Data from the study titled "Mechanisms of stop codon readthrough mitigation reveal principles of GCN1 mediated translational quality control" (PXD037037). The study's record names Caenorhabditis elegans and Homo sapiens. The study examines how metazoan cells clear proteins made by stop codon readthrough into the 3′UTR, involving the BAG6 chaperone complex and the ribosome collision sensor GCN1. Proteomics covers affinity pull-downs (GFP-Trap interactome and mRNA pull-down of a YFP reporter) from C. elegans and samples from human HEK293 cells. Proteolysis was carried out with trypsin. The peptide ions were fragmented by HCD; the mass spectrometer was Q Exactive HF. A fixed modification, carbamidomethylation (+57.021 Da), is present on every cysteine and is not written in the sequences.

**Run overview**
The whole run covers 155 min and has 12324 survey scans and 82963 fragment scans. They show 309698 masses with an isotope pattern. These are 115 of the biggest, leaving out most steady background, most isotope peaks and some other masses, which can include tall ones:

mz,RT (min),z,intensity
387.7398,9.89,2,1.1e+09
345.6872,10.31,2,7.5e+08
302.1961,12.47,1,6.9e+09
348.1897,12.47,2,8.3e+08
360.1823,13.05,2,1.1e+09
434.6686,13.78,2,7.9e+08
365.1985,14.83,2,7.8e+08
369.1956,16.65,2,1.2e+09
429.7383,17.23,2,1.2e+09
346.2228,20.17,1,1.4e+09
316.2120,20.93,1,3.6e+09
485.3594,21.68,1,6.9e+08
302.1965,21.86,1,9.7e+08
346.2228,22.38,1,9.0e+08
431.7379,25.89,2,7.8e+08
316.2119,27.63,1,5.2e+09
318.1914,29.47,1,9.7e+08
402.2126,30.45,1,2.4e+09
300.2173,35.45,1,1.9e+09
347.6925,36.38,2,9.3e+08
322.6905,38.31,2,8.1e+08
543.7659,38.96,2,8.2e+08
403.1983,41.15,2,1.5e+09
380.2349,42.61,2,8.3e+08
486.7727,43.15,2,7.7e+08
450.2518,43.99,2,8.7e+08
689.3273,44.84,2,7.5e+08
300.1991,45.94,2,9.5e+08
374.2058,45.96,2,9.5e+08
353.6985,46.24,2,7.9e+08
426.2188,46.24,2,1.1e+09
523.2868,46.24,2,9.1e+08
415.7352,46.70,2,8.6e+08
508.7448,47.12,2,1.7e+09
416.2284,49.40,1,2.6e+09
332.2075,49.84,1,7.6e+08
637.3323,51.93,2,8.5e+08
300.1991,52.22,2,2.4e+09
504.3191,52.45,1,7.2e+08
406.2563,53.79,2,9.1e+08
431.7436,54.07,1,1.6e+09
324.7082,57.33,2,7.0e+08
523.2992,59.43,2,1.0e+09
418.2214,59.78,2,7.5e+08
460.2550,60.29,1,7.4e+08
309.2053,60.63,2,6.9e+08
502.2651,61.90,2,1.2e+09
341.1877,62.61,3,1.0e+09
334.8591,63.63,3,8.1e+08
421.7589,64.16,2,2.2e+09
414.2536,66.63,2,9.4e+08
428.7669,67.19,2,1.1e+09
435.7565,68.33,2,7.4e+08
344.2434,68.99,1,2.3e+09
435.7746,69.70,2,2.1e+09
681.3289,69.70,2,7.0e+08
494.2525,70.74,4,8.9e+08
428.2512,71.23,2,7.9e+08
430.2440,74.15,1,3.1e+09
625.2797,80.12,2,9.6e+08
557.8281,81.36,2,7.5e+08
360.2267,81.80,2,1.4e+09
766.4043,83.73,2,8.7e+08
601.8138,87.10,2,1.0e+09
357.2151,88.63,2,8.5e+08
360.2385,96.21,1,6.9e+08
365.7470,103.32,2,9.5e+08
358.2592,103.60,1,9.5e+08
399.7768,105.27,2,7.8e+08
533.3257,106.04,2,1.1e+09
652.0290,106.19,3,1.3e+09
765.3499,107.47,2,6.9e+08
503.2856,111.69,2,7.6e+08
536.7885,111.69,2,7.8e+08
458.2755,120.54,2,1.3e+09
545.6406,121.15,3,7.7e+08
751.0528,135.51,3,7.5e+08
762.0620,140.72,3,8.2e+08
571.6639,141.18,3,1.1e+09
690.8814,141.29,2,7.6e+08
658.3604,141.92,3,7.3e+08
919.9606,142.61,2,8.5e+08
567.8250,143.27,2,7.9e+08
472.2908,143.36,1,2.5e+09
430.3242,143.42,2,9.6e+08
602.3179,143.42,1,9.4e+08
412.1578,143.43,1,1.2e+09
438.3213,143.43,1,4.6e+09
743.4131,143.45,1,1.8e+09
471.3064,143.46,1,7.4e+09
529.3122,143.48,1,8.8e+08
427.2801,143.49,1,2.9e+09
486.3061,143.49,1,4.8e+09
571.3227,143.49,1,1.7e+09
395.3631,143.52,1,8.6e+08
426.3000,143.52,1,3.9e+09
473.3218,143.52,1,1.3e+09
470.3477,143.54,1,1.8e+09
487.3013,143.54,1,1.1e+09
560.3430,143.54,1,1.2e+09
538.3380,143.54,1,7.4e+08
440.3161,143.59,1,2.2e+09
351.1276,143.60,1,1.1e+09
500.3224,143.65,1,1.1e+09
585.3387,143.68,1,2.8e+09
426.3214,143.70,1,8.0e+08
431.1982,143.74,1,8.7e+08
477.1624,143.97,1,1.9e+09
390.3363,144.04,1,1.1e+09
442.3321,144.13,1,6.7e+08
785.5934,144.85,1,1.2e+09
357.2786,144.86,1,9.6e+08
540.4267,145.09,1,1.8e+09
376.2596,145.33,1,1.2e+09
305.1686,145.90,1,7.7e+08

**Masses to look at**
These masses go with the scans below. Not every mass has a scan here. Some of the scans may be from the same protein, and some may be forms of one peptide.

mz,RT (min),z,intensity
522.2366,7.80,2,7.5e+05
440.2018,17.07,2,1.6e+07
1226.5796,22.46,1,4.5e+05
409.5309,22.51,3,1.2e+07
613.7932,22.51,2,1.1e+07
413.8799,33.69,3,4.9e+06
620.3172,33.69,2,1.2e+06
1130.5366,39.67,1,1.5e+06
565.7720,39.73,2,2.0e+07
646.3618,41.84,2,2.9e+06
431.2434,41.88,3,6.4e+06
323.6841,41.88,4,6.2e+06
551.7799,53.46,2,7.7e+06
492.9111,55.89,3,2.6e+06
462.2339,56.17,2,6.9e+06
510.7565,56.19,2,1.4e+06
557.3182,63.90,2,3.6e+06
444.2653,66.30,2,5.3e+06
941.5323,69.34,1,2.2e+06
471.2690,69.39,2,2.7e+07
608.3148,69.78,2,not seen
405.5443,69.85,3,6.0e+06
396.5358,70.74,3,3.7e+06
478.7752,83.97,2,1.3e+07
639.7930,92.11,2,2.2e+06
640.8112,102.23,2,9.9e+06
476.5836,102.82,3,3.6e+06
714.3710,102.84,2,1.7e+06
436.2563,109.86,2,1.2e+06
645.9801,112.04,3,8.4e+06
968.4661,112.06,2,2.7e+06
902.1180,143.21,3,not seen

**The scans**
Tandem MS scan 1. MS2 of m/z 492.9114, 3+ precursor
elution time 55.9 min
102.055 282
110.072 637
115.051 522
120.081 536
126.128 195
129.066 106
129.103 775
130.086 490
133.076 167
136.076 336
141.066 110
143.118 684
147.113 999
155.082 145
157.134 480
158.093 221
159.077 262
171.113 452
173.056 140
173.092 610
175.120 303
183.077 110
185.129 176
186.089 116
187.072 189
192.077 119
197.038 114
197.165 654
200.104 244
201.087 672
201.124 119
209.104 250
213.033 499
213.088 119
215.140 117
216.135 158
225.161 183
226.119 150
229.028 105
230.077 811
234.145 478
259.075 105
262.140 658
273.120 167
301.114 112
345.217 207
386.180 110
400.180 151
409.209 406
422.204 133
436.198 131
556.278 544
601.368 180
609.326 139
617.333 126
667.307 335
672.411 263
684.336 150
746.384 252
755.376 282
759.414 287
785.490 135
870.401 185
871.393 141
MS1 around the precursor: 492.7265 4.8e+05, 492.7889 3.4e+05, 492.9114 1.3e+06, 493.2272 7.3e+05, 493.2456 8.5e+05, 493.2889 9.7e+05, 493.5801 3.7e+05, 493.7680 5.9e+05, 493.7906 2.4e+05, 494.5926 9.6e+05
Ions assigned: 147.113: y1, 234.145: y2, 609.326: y5, 746.384: y6, 171.113: b2, 129.103: y1-18, 130.086: y1-17, 216.135: y2-18, 143.118: a2, 102.055: immonium E, 110.072: immonium H, 120.081: immonium F
Top hit: VAEM[Oxidation]ANVHEFVSK (prob. 0.90)
From: HAlF transporter (PGP related) (haf-7, Q9U275)

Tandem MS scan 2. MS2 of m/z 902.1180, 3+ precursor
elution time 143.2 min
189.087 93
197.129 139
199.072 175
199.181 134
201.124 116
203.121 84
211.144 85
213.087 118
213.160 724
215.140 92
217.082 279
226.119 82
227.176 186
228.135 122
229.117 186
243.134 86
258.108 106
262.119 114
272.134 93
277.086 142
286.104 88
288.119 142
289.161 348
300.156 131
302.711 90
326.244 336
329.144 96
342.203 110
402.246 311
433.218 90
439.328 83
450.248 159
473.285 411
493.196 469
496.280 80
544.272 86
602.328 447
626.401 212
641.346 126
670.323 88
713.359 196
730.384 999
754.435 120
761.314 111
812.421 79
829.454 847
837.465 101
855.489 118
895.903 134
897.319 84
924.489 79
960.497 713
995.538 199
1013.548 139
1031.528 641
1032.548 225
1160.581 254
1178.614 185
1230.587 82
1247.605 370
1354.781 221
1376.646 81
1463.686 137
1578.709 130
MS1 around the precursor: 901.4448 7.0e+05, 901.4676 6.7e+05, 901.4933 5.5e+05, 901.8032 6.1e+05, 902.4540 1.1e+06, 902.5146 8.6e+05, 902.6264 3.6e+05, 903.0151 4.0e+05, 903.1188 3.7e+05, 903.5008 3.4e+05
Ions assigned: 289.161: y2, 402.246: y3, 473.285: y4, 602.328: y5, 730.384: y6, 829.454: y7, 960.497: y8, 1031.528: y9, 1160.581: y10, 1247.605: y11, 1376.646: y12, 1463.686: y13, 1578.709: y14, 213.160: b2, 326.244: b3, 439.328: b4, 754.435: b7, 855.489: b8, 1013.548: b10, 272.134: y2-17, 713.359: y6-17, 812.421: y7-17, 1230.587: y11-17, 837.465: b8-18, 995.538: b10-18, 189.087: TS internal, 199.072: SE-18 internal, 199.181: LI-28 internal, 201.124: LD-28 internal, 217.082: SE internal, 227.176: LI internal, 228.135: VQ internal, 229.117: LD internal, 258.108: QE internal, 288.119: SEA internal, 300.156: ALD internal, 329.144: QEA internal, 342.203: ILD internal
Top hit: VLILDEATSALDSESEAMVQEALNR (prob. 0.99)
From: HAlF transporter (PGP related) (haf-7, Q9U275)

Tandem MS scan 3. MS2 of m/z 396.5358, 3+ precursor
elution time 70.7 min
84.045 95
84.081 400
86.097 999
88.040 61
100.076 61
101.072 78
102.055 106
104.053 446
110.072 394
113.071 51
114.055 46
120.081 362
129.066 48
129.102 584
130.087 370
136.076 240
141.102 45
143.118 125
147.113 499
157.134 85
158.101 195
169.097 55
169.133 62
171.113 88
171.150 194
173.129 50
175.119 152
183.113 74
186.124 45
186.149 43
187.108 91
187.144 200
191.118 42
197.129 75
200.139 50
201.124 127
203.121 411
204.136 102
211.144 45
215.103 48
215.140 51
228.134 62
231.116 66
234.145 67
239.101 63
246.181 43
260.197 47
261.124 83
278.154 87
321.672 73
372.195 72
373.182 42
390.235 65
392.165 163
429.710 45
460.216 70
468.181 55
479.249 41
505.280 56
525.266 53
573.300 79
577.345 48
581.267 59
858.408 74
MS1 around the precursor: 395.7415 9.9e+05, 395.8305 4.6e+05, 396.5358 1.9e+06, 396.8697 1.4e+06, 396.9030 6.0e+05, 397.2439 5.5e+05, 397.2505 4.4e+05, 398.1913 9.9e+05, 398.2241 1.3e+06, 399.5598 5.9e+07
Ions assigned: 147.113: y1, 278.154: y2, 505.280: y4, 321.672: y5^2, 372.195: y6^2, 858.408: y7, 429.710: y7^2, 479.249: y8^2, 231.116: b2, 129.102: y1-18, 130.087: y1-17, 261.124: y2-17, 203.121: a2, 187.108: VD-28 internal, 200.139: NL-28 internal, 215.103: VD internal, 228.134: NL internal, 468.181: DTHN internal, 84.081: immonium K-17, 86.097: immonium L/I, 88.040: immonium D, 104.053: immonium M, 110.072: immonium H
Top hit: MVVDTHNLMK (prob. 0.99)
From: Hepatocyte growth factor-regulated tyrosine kinase substrate (hgrs-1, Q17796)

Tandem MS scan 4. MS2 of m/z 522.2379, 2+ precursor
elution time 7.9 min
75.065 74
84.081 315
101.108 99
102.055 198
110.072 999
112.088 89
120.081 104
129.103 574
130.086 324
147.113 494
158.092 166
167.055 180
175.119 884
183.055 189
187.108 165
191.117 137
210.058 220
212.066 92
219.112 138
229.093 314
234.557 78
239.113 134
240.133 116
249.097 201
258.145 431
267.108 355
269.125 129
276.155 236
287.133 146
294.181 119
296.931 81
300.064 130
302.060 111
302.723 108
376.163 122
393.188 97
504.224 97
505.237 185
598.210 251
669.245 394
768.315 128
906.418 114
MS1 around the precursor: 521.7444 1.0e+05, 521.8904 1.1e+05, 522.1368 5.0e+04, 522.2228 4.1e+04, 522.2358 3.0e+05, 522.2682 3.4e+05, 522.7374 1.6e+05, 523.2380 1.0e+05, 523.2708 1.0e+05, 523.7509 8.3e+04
Ions assigned: 147.113: y1, 276.155: y2, 267.108: b2, 598.210: b5, 669.245: b6, 768.315: b7, 129.103: y1-18, 130.086: y1-17, 258.145: y2-18, 249.097: b2-18, 239.113: a2, 84.081: immonium K-17, 101.108: immonium K, 102.055: immonium E, 110.072: immonium H
Top hit: HEESDAVEK (prob. 0.99)
From: Probable GMP synthase [glutamine-hydrolyzing] (gmps-1, Q09580)

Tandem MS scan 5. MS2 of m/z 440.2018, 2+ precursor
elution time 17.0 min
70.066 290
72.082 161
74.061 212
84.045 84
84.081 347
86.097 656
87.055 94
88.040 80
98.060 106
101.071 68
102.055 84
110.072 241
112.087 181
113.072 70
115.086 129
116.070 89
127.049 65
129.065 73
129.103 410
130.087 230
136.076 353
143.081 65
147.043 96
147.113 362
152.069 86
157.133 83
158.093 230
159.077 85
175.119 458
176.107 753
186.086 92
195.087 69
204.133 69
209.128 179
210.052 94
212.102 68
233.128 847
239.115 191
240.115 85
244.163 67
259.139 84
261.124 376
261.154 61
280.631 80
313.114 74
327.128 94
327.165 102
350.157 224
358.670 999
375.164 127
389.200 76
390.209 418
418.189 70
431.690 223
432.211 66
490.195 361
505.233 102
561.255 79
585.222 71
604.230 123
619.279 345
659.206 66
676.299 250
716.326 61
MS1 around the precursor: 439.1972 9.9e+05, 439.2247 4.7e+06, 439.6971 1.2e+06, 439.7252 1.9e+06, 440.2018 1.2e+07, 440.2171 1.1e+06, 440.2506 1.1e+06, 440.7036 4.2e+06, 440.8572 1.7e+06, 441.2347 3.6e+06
Ions assigned: no assignments
Top hit: no reliable match

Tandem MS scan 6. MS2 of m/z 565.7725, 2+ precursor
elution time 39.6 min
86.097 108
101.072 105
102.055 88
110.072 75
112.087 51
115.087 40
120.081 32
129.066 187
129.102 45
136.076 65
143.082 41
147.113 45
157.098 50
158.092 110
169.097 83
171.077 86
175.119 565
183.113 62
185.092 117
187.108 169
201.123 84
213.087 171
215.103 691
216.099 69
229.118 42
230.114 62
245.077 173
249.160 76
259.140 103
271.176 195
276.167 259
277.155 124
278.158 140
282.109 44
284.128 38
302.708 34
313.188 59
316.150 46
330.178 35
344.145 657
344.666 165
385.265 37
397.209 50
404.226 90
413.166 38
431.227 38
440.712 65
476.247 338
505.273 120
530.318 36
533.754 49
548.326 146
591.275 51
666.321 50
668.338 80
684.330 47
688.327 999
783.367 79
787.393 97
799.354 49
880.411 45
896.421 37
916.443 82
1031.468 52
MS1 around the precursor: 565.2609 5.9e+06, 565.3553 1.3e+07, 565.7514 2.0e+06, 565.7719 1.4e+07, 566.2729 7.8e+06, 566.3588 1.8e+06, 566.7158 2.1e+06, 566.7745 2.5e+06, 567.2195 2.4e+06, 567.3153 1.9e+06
Ions assigned: 175.119: y1, 276.167: y2, 476.247: y4, 591.275: y5, 688.327: y6, 344.666: y6^2, 787.393: y7, 916.443: y8, 1031.468: y9, 215.103: b2, 344.145: b3, 158.092: y1-17, 259.140: y2-17, 187.108: a2, 316.150: a3, 185.092: PD-28 internal, 201.123: EV-28 internal, 213.087: PD internal, 229.118: EV internal, 245.077: DE internal, 413.166: PDAE internal, 102.055: immonium E, 112.087: immonium R-17
Top hit: VDEVPDAETR (prob. 0.99)
From: Elongation factor Tu, mitochondrial (tufm-1, G5ECM6)

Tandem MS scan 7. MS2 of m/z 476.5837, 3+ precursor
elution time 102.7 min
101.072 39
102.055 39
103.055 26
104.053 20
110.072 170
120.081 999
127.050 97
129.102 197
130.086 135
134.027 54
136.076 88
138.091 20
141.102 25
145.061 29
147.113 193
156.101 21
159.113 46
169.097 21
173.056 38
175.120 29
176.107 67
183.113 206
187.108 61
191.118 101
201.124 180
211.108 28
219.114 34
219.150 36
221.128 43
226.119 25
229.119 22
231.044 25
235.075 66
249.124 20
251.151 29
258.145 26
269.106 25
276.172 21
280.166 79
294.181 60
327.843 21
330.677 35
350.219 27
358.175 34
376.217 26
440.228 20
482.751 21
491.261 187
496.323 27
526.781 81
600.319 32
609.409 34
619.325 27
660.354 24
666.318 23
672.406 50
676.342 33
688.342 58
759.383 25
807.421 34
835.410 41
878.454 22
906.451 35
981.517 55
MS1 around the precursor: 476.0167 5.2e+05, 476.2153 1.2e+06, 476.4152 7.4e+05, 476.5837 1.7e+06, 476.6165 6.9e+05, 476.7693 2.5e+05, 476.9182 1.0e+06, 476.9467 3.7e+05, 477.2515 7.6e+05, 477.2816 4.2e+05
Ions assigned: 147.113: y1, 294.181: y2, 221.128: y3^2, 981.517: y8, 491.261: y8^2, 526.781: y9^2, 600.319: y10^2, 229.119: b2, 129.102: y1-18, 130.086: y1-17, 276.172: y2-18, 482.751: y8-17^2, 211.108: b2-18, 358.175: b3-18, 102.055: a1, 201.124: a2, 141.102: AP-28 internal, 169.097: AP internal, 191.118: FA-28 internal, 219.114: FA internal, 249.124: TF internal, 440.228: PARD internal, 688.342: PARDTF internal, 120.081: immonium F
Top hit: EVFAPARDTFFK (prob. 0.99)
From: glutathione transferase (gst-24, Q93694)

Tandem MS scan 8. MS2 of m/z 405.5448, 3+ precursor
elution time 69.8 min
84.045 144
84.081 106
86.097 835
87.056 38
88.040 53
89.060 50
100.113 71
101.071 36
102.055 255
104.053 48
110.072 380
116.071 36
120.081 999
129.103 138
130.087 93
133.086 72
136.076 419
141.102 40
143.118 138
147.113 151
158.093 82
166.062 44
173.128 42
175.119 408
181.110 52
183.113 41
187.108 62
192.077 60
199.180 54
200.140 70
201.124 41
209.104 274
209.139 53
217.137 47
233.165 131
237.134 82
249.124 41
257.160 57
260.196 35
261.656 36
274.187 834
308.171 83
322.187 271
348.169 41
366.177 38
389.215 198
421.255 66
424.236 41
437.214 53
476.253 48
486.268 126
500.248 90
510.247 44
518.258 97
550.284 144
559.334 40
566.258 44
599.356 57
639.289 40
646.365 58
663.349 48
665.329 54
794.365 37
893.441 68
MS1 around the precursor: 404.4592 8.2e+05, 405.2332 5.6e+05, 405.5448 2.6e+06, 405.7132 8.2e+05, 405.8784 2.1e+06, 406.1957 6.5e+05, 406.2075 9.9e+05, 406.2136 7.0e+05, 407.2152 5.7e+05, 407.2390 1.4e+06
Ions assigned: 175.119: y1, 274.187: y2, 389.215: y3, 518.258: y4, 665.329: y5, 794.365: y6, 893.441: y7, 322.187: b3, 421.255: b4, 158.093: y1-17, 257.160: y2-17, 500.248: y4-18, 181.110: AH-28 internal, 209.104: AH internal, 209.139: HV-28 internal, 237.134: HV internal, 308.171: AHV internal, 348.169: HVE-18 internal, 366.177: HVE internal, 437.214: AHVE internal, 84.045: immonium E-18, 86.097: immonium L/I, 88.040: immonium D, 102.055: immonium E, 110.072: immonium H, 120.081: immonium F
Top hit: LAHVEFEDVR (prob. 0.99)
From: glutathione transferase (gst-24, Q93694)

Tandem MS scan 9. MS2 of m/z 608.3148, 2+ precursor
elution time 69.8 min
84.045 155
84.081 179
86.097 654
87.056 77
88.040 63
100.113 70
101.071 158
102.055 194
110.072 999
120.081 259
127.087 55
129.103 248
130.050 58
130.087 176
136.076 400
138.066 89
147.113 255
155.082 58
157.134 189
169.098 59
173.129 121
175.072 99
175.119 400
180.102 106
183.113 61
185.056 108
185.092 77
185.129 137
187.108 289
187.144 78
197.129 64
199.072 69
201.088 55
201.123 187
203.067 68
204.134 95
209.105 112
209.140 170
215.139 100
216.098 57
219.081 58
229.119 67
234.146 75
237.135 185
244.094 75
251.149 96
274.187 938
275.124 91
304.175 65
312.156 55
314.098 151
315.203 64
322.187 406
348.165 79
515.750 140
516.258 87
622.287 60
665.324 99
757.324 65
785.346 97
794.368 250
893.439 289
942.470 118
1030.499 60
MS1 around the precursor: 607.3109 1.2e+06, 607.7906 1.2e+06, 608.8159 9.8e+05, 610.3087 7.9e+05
Ions assigned: 175.119: y1, 274.187: y2, 665.324: y5, 794.368: y6, 893.439: y7, 1030.499: y8, 515.750: y8^2, 185.129: b2, 322.187: b3, 304.175: b3-18, 157.134: a2, 201.123: VE-28 internal, 209.105: AH internal, 209.140: HV-28 internal, 229.119: VE internal, 237.135: HV internal, 84.045: immonium E-18, 86.097: immonium L/I, 88.040: immonium D, 102.055: immonium E, 110.072: immonium H, 120.081: immonium F
Top hit: LAHVEFEDVR with an M+1 precursor (prob. 0.99)
From: glutathione transferase (gst-24, Q93694)

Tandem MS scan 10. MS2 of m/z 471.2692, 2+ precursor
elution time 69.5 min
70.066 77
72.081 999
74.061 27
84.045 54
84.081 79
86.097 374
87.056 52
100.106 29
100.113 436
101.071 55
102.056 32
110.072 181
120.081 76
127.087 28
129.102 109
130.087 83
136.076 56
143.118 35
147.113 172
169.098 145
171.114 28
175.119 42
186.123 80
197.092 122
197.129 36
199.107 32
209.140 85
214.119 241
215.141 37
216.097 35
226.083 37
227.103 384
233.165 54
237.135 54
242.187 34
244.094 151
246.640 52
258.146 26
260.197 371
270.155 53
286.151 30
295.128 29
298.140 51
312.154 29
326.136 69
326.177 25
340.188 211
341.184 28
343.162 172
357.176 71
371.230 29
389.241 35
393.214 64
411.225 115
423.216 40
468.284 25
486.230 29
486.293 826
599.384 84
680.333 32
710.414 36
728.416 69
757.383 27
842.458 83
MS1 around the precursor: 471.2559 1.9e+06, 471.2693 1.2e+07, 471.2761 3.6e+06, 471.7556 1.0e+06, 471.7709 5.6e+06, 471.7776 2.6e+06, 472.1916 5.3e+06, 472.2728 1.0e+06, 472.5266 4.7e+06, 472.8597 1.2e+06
Ions assigned: 147.113: y1, 260.197: y2, 389.241: y3, 486.293: y4, 728.416: y6, 842.458: y7, 214.119: b2, 343.162: b3, 129.102: y1-18, 130.087: y1-17, 242.187: y2-18, 371.230: y3-18, 468.284: y4-18, 710.414: y6-18, 197.092: b2-17, 326.136: b3-17, 186.123: a2, 199.107: PE-28 internal, 216.097: NE-28 internal, 226.083: NE-18 internal, 227.103: PE internal, 244.094: NE internal, 340.188: EIP internal, 357.176: NEI internal, 70.066: immonium P, 72.081: immonium V, 84.045: immonium E-18, 84.081: immonium K-17, 86.097: immonium L/I, 87.056: immonium N, 102.056: immonium E
Top hit: VNEIPEIK (prob. 0.99)
From: glutathione transferase (gst-24, Q93694)

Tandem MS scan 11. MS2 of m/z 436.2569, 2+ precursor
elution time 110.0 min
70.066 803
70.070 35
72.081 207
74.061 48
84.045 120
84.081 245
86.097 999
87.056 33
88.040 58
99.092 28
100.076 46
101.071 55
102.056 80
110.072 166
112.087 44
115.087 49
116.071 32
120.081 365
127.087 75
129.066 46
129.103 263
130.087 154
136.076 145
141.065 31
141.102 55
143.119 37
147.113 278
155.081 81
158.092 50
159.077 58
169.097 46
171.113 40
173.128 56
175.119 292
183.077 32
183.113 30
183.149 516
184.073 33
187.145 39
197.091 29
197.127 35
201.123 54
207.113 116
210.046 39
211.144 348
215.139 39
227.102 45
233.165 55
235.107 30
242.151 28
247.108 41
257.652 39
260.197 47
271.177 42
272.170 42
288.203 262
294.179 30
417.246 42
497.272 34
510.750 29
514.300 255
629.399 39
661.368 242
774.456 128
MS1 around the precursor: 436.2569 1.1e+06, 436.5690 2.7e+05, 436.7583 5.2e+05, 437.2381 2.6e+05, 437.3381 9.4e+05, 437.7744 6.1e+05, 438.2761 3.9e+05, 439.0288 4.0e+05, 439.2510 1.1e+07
Ions assigned: 175.119: y1, 288.203: y2, 417.246: y3, 514.300: y4, 257.652: y4^2, 661.368: y5, 774.456: y6, 211.144: b2, 158.092: y1-17, 271.177: y2-17, 497.272: y4-17, 183.149: a2, 227.102: PE internal, 70.066: immonium P, 84.045: immonium E-18, 86.097: immonium L/I, 102.056: immonium E, 112.087: immonium R-17, 120.081: immonium F
Top hit: PLFPELR (prob. 0.99)
From: PH domain-containing protein (CELE_F22G12.5, A0A0K3AR51)

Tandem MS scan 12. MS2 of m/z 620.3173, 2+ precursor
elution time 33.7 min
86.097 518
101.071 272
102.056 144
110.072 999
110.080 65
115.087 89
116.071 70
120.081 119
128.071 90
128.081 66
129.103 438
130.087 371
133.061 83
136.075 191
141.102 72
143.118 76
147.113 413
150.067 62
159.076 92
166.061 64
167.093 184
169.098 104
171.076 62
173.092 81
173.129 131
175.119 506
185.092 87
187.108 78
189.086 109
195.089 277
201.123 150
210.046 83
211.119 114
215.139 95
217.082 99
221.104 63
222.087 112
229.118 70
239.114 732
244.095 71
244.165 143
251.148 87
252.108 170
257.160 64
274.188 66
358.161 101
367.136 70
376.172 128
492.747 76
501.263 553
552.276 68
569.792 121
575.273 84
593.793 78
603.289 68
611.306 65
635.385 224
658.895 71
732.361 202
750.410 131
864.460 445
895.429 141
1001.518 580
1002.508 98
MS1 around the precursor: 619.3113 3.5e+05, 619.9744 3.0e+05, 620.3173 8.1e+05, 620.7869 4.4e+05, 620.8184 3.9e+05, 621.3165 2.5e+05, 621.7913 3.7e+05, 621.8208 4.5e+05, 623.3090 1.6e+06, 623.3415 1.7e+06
Ions assigned: 175.119: y1, 274.188: y2, 635.385: y5, 750.410: y6, 864.460: y7, 1001.518: y8, 501.263: y8^2, 569.792: y9^2, 239.114: b2, 376.172: b3, 257.160: y2-17, 492.747: y8-17^2, 221.104: b2-18, 358.161: b3-18, 211.119: a2, 611.306: precursor-18^2, 189.086: DT-28 internal, 217.082: DT internal, 252.108: HN internal, 367.136: HND internal, 86.097: immonium L/I, 110.072: immonium H, 120.081: immonium F
Top hit: THHNDTFLVR (prob. 0.99)
From: Probable GMP synthase [glutamine-hydrolyzing] (gmps-1, Q09580)

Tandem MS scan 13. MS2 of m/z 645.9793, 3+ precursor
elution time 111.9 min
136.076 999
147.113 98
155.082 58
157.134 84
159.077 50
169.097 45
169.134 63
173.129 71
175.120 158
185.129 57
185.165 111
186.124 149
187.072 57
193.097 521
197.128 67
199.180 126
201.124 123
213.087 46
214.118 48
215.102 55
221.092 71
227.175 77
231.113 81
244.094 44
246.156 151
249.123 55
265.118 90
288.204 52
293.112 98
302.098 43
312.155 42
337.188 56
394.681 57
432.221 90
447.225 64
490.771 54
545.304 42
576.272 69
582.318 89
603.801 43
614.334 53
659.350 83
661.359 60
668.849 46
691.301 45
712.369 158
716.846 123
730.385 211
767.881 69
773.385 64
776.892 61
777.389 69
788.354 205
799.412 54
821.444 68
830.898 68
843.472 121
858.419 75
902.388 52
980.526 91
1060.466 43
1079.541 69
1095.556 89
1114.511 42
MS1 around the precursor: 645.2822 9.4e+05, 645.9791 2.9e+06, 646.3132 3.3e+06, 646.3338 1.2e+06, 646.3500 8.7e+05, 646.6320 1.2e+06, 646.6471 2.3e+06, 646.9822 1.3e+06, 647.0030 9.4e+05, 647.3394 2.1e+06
Ions assigned: 175.120: y1, 246.156: y2, 432.221: y4, 545.304: y5, 659.350: y6, 730.385: y7, 843.472: y8, 980.526: y9, 490.771: y9^2, 1095.556: y10, 668.849: y12^2, 712.369: y13^2, 776.892: y14^2, 858.419: y15^2, 221.092: b2, 603.801: y11-17^2, 767.881: y14-18^2, 193.097: a2, 157.134: LA-28 internal, 159.077: GE-28 internal, 173.129: SL-28 internal, 185.129: LA internal, 187.072: GE internal, 201.124: SL internal, 244.094: QD internal, 265.118: YE-28 internal, 293.112: YE internal, 136.076: immonium Y, 777.389: y14^2 13C
Top hit: GYYESLQDHLANIGEAR (prob. 0.99)
From: Hepatocyte growth factor-regulated tyrosine kinase substrate (hgrs-1, Q17796)

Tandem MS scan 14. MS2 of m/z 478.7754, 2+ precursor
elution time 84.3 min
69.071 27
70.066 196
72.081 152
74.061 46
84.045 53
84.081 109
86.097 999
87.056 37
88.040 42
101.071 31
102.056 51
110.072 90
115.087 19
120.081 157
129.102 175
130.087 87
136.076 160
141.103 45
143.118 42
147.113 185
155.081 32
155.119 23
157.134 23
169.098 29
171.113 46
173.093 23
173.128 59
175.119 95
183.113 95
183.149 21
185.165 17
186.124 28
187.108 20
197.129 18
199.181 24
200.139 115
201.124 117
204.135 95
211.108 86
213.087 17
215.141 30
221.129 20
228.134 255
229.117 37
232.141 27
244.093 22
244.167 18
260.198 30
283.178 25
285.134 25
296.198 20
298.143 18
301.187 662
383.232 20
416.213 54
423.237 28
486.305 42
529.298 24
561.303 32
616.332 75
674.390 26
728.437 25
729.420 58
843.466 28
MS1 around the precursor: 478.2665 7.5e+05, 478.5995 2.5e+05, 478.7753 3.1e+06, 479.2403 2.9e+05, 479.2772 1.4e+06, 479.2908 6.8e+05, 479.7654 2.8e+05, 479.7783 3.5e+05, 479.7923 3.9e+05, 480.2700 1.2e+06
Ions assigned: 147.113: y1, 204.135: y2, 301.187: y3, 416.213: y4, 529.298: y5, 616.332: y6, 729.420: y7, 228.134: b2, 129.102: y1-18, 130.087: y1-17, 186.124: y2-18, 187.108: y2-17, 283.178: y3-18, 211.108: b2-17, 200.139: a2, 155.081: PG internal, 173.128: LS-28 internal, 183.113: LS-18 internal, 201.124: LS internal, 213.087: DP internal, 229.117: ID internal, 70.066: immonium P, 84.081: immonium K-17, 86.097: immonium L/I, 87.056: immonium N, 88.040: immonium D
Top hit: INLSIDPGK (prob. 0.99)
From: HAlF transporter (PGP related) (haf-7, Q9U275)

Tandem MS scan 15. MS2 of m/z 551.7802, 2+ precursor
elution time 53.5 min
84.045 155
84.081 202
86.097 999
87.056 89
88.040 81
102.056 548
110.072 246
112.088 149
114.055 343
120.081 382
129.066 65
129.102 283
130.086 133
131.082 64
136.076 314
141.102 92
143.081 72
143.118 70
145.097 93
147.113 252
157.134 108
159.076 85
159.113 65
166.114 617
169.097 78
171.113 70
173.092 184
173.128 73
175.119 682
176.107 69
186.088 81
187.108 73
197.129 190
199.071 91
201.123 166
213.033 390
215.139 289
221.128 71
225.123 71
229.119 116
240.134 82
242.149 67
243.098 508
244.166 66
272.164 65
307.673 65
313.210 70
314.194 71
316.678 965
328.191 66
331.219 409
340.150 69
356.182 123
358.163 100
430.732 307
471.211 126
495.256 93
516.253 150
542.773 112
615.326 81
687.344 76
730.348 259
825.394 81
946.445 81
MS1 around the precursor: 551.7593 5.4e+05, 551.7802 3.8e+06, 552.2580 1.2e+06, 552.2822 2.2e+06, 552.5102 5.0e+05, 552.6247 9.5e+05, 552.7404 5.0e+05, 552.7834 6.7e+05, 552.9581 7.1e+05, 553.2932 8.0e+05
Ions assigned: 175.119: y1, 331.219: y2, 316.678: y5^2, 430.732: y7^2, 495.256: y8^2, 114.055: b1, 243.098: b2, 356.182: b3, 471.211: b4, 313.210: y2-18, 314.194: y2-17, 516.253: y4-17, 615.326: y5-17, 307.673: y5-18^2, 730.348: y6-17, 328.191: a3, 542.773: precursor-18^2, 159.113: VS-28 internal, 169.097: VS-18 internal, 187.108: VS internal, 201.123: ID-28 internal, 229.119: ID internal, 340.150: EID-18 internal, 358.163: EID internal, 84.045: immonium E-18, 86.097: immonium L/I, 88.040: immonium D, 102.056: immonium E, 112.088: immonium R-17
Top hit: [Acetyl]-AEIDVSDRR (prob. 0.99)
From: Isoform a of Zinc transporter ttm-1 (ttm-1, O45923-2)

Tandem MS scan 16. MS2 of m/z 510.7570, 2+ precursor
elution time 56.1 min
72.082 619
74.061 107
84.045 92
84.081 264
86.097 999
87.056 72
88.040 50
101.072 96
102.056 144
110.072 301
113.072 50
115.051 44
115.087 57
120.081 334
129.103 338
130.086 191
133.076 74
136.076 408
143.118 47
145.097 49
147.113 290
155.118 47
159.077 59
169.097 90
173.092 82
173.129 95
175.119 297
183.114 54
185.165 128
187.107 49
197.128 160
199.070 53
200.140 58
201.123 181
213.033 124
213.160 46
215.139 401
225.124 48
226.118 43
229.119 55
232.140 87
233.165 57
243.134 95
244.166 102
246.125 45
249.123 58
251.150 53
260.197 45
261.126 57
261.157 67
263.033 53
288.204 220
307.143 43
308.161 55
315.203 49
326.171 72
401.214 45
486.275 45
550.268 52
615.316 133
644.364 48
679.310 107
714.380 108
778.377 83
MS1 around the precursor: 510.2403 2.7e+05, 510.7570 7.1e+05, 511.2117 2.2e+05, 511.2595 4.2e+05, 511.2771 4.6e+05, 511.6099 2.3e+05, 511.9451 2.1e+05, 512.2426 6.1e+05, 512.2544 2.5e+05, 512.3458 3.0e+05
Ions assigned: 175.119: y1, 288.204: y2, 550.268: y4, 679.310: y5, 778.377: y6, 243.134: b2, 714.380: y6-64, 225.124: b2-18, 102.056: a1, 215.139: a2, 72.082: immonium V, 84.045: immonium E-18, 86.097: immonium L/I, 88.040: immonium D
Top hit: ELVEM[Oxidation]DIR (prob. 0.98)
From: Elongation factor Tu, mitochondrial (tufm-1, G5ECM6)

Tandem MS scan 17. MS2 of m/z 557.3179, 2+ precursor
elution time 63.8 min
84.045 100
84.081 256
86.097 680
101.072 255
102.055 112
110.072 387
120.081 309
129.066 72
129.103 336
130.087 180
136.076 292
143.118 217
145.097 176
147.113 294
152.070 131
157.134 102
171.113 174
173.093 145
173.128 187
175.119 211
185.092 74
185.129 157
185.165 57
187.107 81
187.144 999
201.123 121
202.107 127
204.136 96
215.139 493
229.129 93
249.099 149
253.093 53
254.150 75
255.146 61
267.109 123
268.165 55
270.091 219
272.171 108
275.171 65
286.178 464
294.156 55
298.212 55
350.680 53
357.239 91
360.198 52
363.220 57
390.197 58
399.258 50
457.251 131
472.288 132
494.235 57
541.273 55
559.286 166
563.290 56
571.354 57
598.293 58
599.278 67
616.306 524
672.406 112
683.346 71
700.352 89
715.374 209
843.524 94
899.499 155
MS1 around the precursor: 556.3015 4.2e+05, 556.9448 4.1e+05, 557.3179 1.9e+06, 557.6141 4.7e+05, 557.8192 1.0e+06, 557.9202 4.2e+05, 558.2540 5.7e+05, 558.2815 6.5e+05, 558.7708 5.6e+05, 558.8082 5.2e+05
Ions assigned: 147.113: y1, 204.136: y2, 559.286: y6, 616.306: y7, 715.374: y8, 899.499: y10, 215.139: b2, 286.178: b3, 399.258: b4, 129.103: y1-18, 130.087: y1-17, 187.107: y2-17, 541.273: y6-18, 598.293: y7-18, 599.278: y7-17, 268.165: b3-18, 187.144: a2, 157.134: IA-28 internal, 185.092: PS internal, 185.129: IA internal, 254.150: VGP internal, 298.212: IAL internal, 84.081: immonium K-17, 86.097: immonium L/I
Top hit: TIALVGPSGNGK (prob. 0.99)
From: HAlF transporter (PGP related) (haf-7, Q9U275)

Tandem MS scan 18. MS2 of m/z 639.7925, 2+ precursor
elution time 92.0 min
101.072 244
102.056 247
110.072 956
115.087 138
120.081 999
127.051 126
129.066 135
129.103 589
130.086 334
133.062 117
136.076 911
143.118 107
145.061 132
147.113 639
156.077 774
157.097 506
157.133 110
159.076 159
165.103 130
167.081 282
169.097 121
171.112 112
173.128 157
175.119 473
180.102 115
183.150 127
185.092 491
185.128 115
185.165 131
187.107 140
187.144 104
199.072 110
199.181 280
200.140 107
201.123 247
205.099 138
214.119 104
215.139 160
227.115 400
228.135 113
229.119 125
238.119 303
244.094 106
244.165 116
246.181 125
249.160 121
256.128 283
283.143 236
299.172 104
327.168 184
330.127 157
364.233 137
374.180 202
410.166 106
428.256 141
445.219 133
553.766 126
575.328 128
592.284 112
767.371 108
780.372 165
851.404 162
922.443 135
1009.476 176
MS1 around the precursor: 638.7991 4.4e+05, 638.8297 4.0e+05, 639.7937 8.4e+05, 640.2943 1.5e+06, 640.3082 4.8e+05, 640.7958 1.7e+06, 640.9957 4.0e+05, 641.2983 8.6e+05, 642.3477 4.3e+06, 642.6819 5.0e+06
Ions assigned: no assignments
Top hit: no reliable match

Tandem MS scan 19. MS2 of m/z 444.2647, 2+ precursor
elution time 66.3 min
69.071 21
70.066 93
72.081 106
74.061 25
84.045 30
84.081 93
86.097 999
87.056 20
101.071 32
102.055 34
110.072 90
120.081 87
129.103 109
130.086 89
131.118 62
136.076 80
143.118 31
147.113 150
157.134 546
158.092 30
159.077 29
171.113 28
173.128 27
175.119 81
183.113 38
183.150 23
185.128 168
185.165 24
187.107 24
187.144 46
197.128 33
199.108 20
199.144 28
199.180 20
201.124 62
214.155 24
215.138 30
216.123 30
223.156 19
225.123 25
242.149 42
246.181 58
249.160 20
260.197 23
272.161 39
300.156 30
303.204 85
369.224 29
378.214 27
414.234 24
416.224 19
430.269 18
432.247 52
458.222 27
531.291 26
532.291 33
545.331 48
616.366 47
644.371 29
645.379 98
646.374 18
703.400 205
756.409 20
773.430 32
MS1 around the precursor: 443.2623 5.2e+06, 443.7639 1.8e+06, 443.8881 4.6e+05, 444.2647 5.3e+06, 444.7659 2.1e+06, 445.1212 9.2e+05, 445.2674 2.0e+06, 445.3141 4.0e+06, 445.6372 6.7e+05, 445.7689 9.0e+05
Ions assigned: 147.113: y1, 246.181: y2, 303.204: y3, 432.247: y4, 545.331: y5, 616.366: y6, 703.400: y7, 185.128: b2, 272.161: b3, 129.103: y1-18, 130.086: y1-17, 414.234: y4-18, 157.134: a2, 159.077: SA internal, 173.128: LS-28 internal, 183.113: LS-18 internal, 201.124: LS internal, 300.156: LEG internal, 72.081: immonium V, 84.045: immonium E-18, 84.081: immonium K-17, 86.097: immonium L/I, 102.055: immonium E
Top hit: ALSALEGVK (prob. 0.99)
From: Isoform a of Zinc transporter ttm-1 (ttm-1, O45923-2) (or a close relative)

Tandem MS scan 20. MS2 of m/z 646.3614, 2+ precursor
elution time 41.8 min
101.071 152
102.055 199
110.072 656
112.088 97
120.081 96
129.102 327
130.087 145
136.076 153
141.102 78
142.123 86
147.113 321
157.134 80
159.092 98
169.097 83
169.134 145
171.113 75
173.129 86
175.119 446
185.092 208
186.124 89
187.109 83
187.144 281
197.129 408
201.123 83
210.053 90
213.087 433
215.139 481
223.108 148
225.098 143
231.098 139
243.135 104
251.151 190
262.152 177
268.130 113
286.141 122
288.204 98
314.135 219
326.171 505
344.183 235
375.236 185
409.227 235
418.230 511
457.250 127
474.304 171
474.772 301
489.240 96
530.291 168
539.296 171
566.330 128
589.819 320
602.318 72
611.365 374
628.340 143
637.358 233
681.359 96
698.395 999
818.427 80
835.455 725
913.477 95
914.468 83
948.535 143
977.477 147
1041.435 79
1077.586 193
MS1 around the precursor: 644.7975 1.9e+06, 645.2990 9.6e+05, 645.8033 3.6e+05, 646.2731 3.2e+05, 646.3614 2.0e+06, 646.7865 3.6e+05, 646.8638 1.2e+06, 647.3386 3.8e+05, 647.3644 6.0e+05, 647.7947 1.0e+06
Ions assigned: 175.119: y1, 262.152: y2, 375.236: y3, 474.304: y4, 611.365: y5, 698.395: y6, 835.455: y7, 418.230: y7^2, 948.535: y8, 474.772: y8^2, 1077.586: y9, 539.296: y9^2, 589.819: y10^2, 215.139: b2, 344.183: b3, 681.359: b6, 409.227: y7-18^2, 530.291: y9-18^2, 197.129: b2-18, 326.171: b3-18, 187.144: a2, 637.358: precursor-18^2, 173.129: LS-28 internal, 201.123: LS internal, 213.087: TE-18 internal, 225.098: HS internal, 231.098: TE internal, 243.135: EL internal, 251.151: LH internal, 102.055: immonium E, 110.072: immonium H, 112.088: immonium R-17
Top hit: LTELHSHVLSR (prob. 0.99)
From: Hepatocyte growth factor-regulated tyrosine kinase substrate (hgrs-1, Q17796)

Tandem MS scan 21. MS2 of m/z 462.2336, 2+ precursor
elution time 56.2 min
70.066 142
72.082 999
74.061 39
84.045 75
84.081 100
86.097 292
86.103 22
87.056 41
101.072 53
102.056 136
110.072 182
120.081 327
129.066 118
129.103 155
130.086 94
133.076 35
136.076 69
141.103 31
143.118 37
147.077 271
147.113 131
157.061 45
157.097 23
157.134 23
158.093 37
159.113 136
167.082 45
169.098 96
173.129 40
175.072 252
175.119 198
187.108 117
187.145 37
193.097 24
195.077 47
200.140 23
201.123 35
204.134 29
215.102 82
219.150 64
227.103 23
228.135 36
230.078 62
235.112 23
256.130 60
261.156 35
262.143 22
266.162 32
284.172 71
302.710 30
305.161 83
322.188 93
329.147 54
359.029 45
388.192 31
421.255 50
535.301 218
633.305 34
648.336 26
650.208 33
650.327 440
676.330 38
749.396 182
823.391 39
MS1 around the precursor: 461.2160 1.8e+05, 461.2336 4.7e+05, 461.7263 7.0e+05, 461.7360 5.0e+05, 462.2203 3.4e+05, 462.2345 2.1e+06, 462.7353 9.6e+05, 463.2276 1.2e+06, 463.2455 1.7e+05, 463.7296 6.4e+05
Ions assigned: 175.119: y1, 322.188: y2, 421.255: y3, 535.301: y4, 650.327: y5, 749.396: y6, 175.072: b2, 158.093: y1-17, 305.161: y2-17, 633.305: y5-17, 157.061: b2-18, 256.130: b3-18, 147.077: a2, 159.113: SV-28 internal, 169.098: SV-18 internal, 187.108: SV internal, 215.102: VD internal, 230.078: DN internal, 329.147: VDN internal, 72.082: immonium V, 87.056: immonium N, 120.081: immonium F
Top hit: SSVDNVFR (prob. 0.99)
From: EGF-like domain-containing protein (kola-2, Q21850)

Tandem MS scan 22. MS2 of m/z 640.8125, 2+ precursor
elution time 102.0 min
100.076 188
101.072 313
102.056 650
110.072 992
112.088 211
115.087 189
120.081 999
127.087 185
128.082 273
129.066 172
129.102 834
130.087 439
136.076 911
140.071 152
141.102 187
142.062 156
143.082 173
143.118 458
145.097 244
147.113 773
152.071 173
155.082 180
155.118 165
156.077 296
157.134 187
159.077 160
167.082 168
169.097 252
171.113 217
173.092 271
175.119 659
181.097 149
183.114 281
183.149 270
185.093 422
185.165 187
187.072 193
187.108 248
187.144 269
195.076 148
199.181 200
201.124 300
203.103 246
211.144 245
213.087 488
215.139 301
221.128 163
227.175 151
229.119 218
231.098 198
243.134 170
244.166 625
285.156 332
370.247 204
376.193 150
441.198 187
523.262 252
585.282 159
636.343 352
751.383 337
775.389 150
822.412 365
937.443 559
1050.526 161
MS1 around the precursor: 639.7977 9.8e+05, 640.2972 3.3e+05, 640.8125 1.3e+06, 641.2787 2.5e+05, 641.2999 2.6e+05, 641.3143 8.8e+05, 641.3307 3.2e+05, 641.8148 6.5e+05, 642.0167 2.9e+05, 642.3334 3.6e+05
Ions assigned: 175.119: y1, 376.193: y3, 523.262: y4, 636.343: y5, 751.383: y6, 822.412: y7, 937.443: y8, 1050.526: y9, 231.098: b2, 213.087: b2-18, 441.198: b4-18, 102.056: a1, 203.103: a2, 112.088: immonium R-17, 120.081: immonium F
Top hit: ETIDADIFSNR (prob. 0.99)
From: Decapping nuclease (eol-1, A5JYX9)

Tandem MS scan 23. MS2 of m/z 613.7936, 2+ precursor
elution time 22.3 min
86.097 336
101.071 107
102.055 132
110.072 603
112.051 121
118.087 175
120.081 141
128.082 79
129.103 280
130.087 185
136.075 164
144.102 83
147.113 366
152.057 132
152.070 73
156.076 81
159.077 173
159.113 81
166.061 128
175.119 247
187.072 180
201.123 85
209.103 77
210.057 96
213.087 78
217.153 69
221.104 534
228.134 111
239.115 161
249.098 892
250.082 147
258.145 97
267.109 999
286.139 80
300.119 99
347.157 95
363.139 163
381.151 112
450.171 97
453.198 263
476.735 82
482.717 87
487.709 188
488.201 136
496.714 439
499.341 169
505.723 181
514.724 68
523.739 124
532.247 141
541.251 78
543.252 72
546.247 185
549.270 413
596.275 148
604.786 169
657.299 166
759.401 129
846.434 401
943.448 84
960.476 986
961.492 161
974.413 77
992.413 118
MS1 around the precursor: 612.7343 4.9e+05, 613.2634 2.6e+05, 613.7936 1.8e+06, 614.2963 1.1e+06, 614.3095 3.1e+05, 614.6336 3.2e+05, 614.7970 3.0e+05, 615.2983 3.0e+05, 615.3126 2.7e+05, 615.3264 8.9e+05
Ions assigned: 118.087: y1, 217.153: y2, 759.401: y7, 846.434: y8, 960.476: y9, 549.270: y10^2, 267.109: b2, 381.151: b3, 505.723: b9^2, 943.448: y9-17, 249.098: b2-18, 363.139: b3-18, 450.171: b4-18, 347.157: b6-18^2, 453.198: b8-18^2, 992.413: b9-18, 496.714: b9-18^2, 546.247: b10-18^2, 102.055: a1, 239.115: a2, 604.786: precursor-18^2, 213.087: PD internal, 300.119: PDS internal, 110.072: immonium H
Top hit: EHNSSRPDSVV (prob. 0.99)
From: glutathione transferase (gst-24, Q93694)

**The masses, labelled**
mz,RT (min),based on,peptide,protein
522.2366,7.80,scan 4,HEESDAVEK,gmps-1
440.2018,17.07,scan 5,unknown,-
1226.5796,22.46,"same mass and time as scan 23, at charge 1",EHNSSRPDSVV,gst-24
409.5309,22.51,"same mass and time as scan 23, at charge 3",EHNSSRPDSVV,gst-24
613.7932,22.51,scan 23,EHNSSRPDSVV,gst-24
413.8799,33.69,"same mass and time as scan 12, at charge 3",THHNDTFLVR,gmps-1
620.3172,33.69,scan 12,THHNDTFLVR,gmps-1
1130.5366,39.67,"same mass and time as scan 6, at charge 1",VDEVPDAETR,tufm-1
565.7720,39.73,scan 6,VDEVPDAETR,tufm-1
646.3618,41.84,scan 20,LTELHSHVLSR,hgrs-1
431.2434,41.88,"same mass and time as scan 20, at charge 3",LTELHSHVLSR,hgrs-1
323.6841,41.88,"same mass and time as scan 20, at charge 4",LTELHSHVLSR,hgrs-1
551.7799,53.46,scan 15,[Acetyl]-AEIDVSDRR,ttm-1
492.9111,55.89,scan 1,VAEM[Oxidation]ANVHEFVSK,haf-7
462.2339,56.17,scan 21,SSVDNVFR,kola-2
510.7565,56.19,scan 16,ELVEM[Oxidation]DIR,tufm-1
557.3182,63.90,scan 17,TIALVGPSGNGK,haf-7
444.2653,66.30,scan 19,ALSALEGVK,ttm-1 (or a close relative)
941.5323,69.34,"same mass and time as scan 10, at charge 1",VNEIPEIK,gst-24
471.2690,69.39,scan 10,VNEIPEIK,gst-24
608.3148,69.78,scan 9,LAHVEFEDVR with an M+1 precursor,gst-24
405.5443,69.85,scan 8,LAHVEFEDVR,gst-24
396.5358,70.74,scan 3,MVVDTHNLMK,hgrs-1
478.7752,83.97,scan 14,INLSIDPGK,haf-7
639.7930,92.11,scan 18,unknown,-
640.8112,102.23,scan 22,ETIDADIFSNR,eol-1
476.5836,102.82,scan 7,EVFAPARDTFFK,gst-24
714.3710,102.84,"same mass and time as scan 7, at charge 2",EVFAPARDTFFK,gst-24
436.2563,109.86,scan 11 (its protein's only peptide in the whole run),PLFPELR,PH domain-containing protein (A0A0K3AR51) (rests on one peptide)
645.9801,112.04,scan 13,GYYESLQDHLANIGEAR,hgrs-1
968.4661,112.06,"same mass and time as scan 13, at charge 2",GYYESLQDHLANIGEAR,hgrs-1
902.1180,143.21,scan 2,VLILDEATSALDSESEAMVQEALNR,haf-7

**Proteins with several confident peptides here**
- Scans 1, 2, 14 and 17: 4 peptides of HAlF transporter (PGP related) (haf-7, Q9U275). These scans cover residues 570-590, 660-672 and 708-732 of its 807 residues.
- Scans 3, 13 and 20: 3 peptides of Hepatocyte growth factor-regulated tyrosine kinase substrate (hgrs-1, Q17796). These scans cover residues 124-133, 442-452 and 461-477 of its 729 residues.
- Scans 4 and 12: 2 peptides of Probable GMP synthase [glutamine-hydrolyzing] (gmps-1, Q09580). These scans cover residues 313-321 and 416-425 of its 745 residues.
- Scans 6 and 16: 2 peptides of Elongation factor Tu, mitochondrial (tufm-1, G5ECM6). These scans cover residues 178-195 of its 496 residues.
- Scans 7, 8, 9, 10 and 23: 4 peptides of glutathione transferase (gst-24, Q93694). These scans cover residues 24-33, 125-136 and 191-209 of its 209 residues.
- Scans 15 and 19: 2 peptides of Isoform a of Zinc transporter ttm-1 (ttm-1, O45923-2). These scans cover residues 2-10 and 311-319 of its 391 residues. 1 of the peptides could also come from a close relative.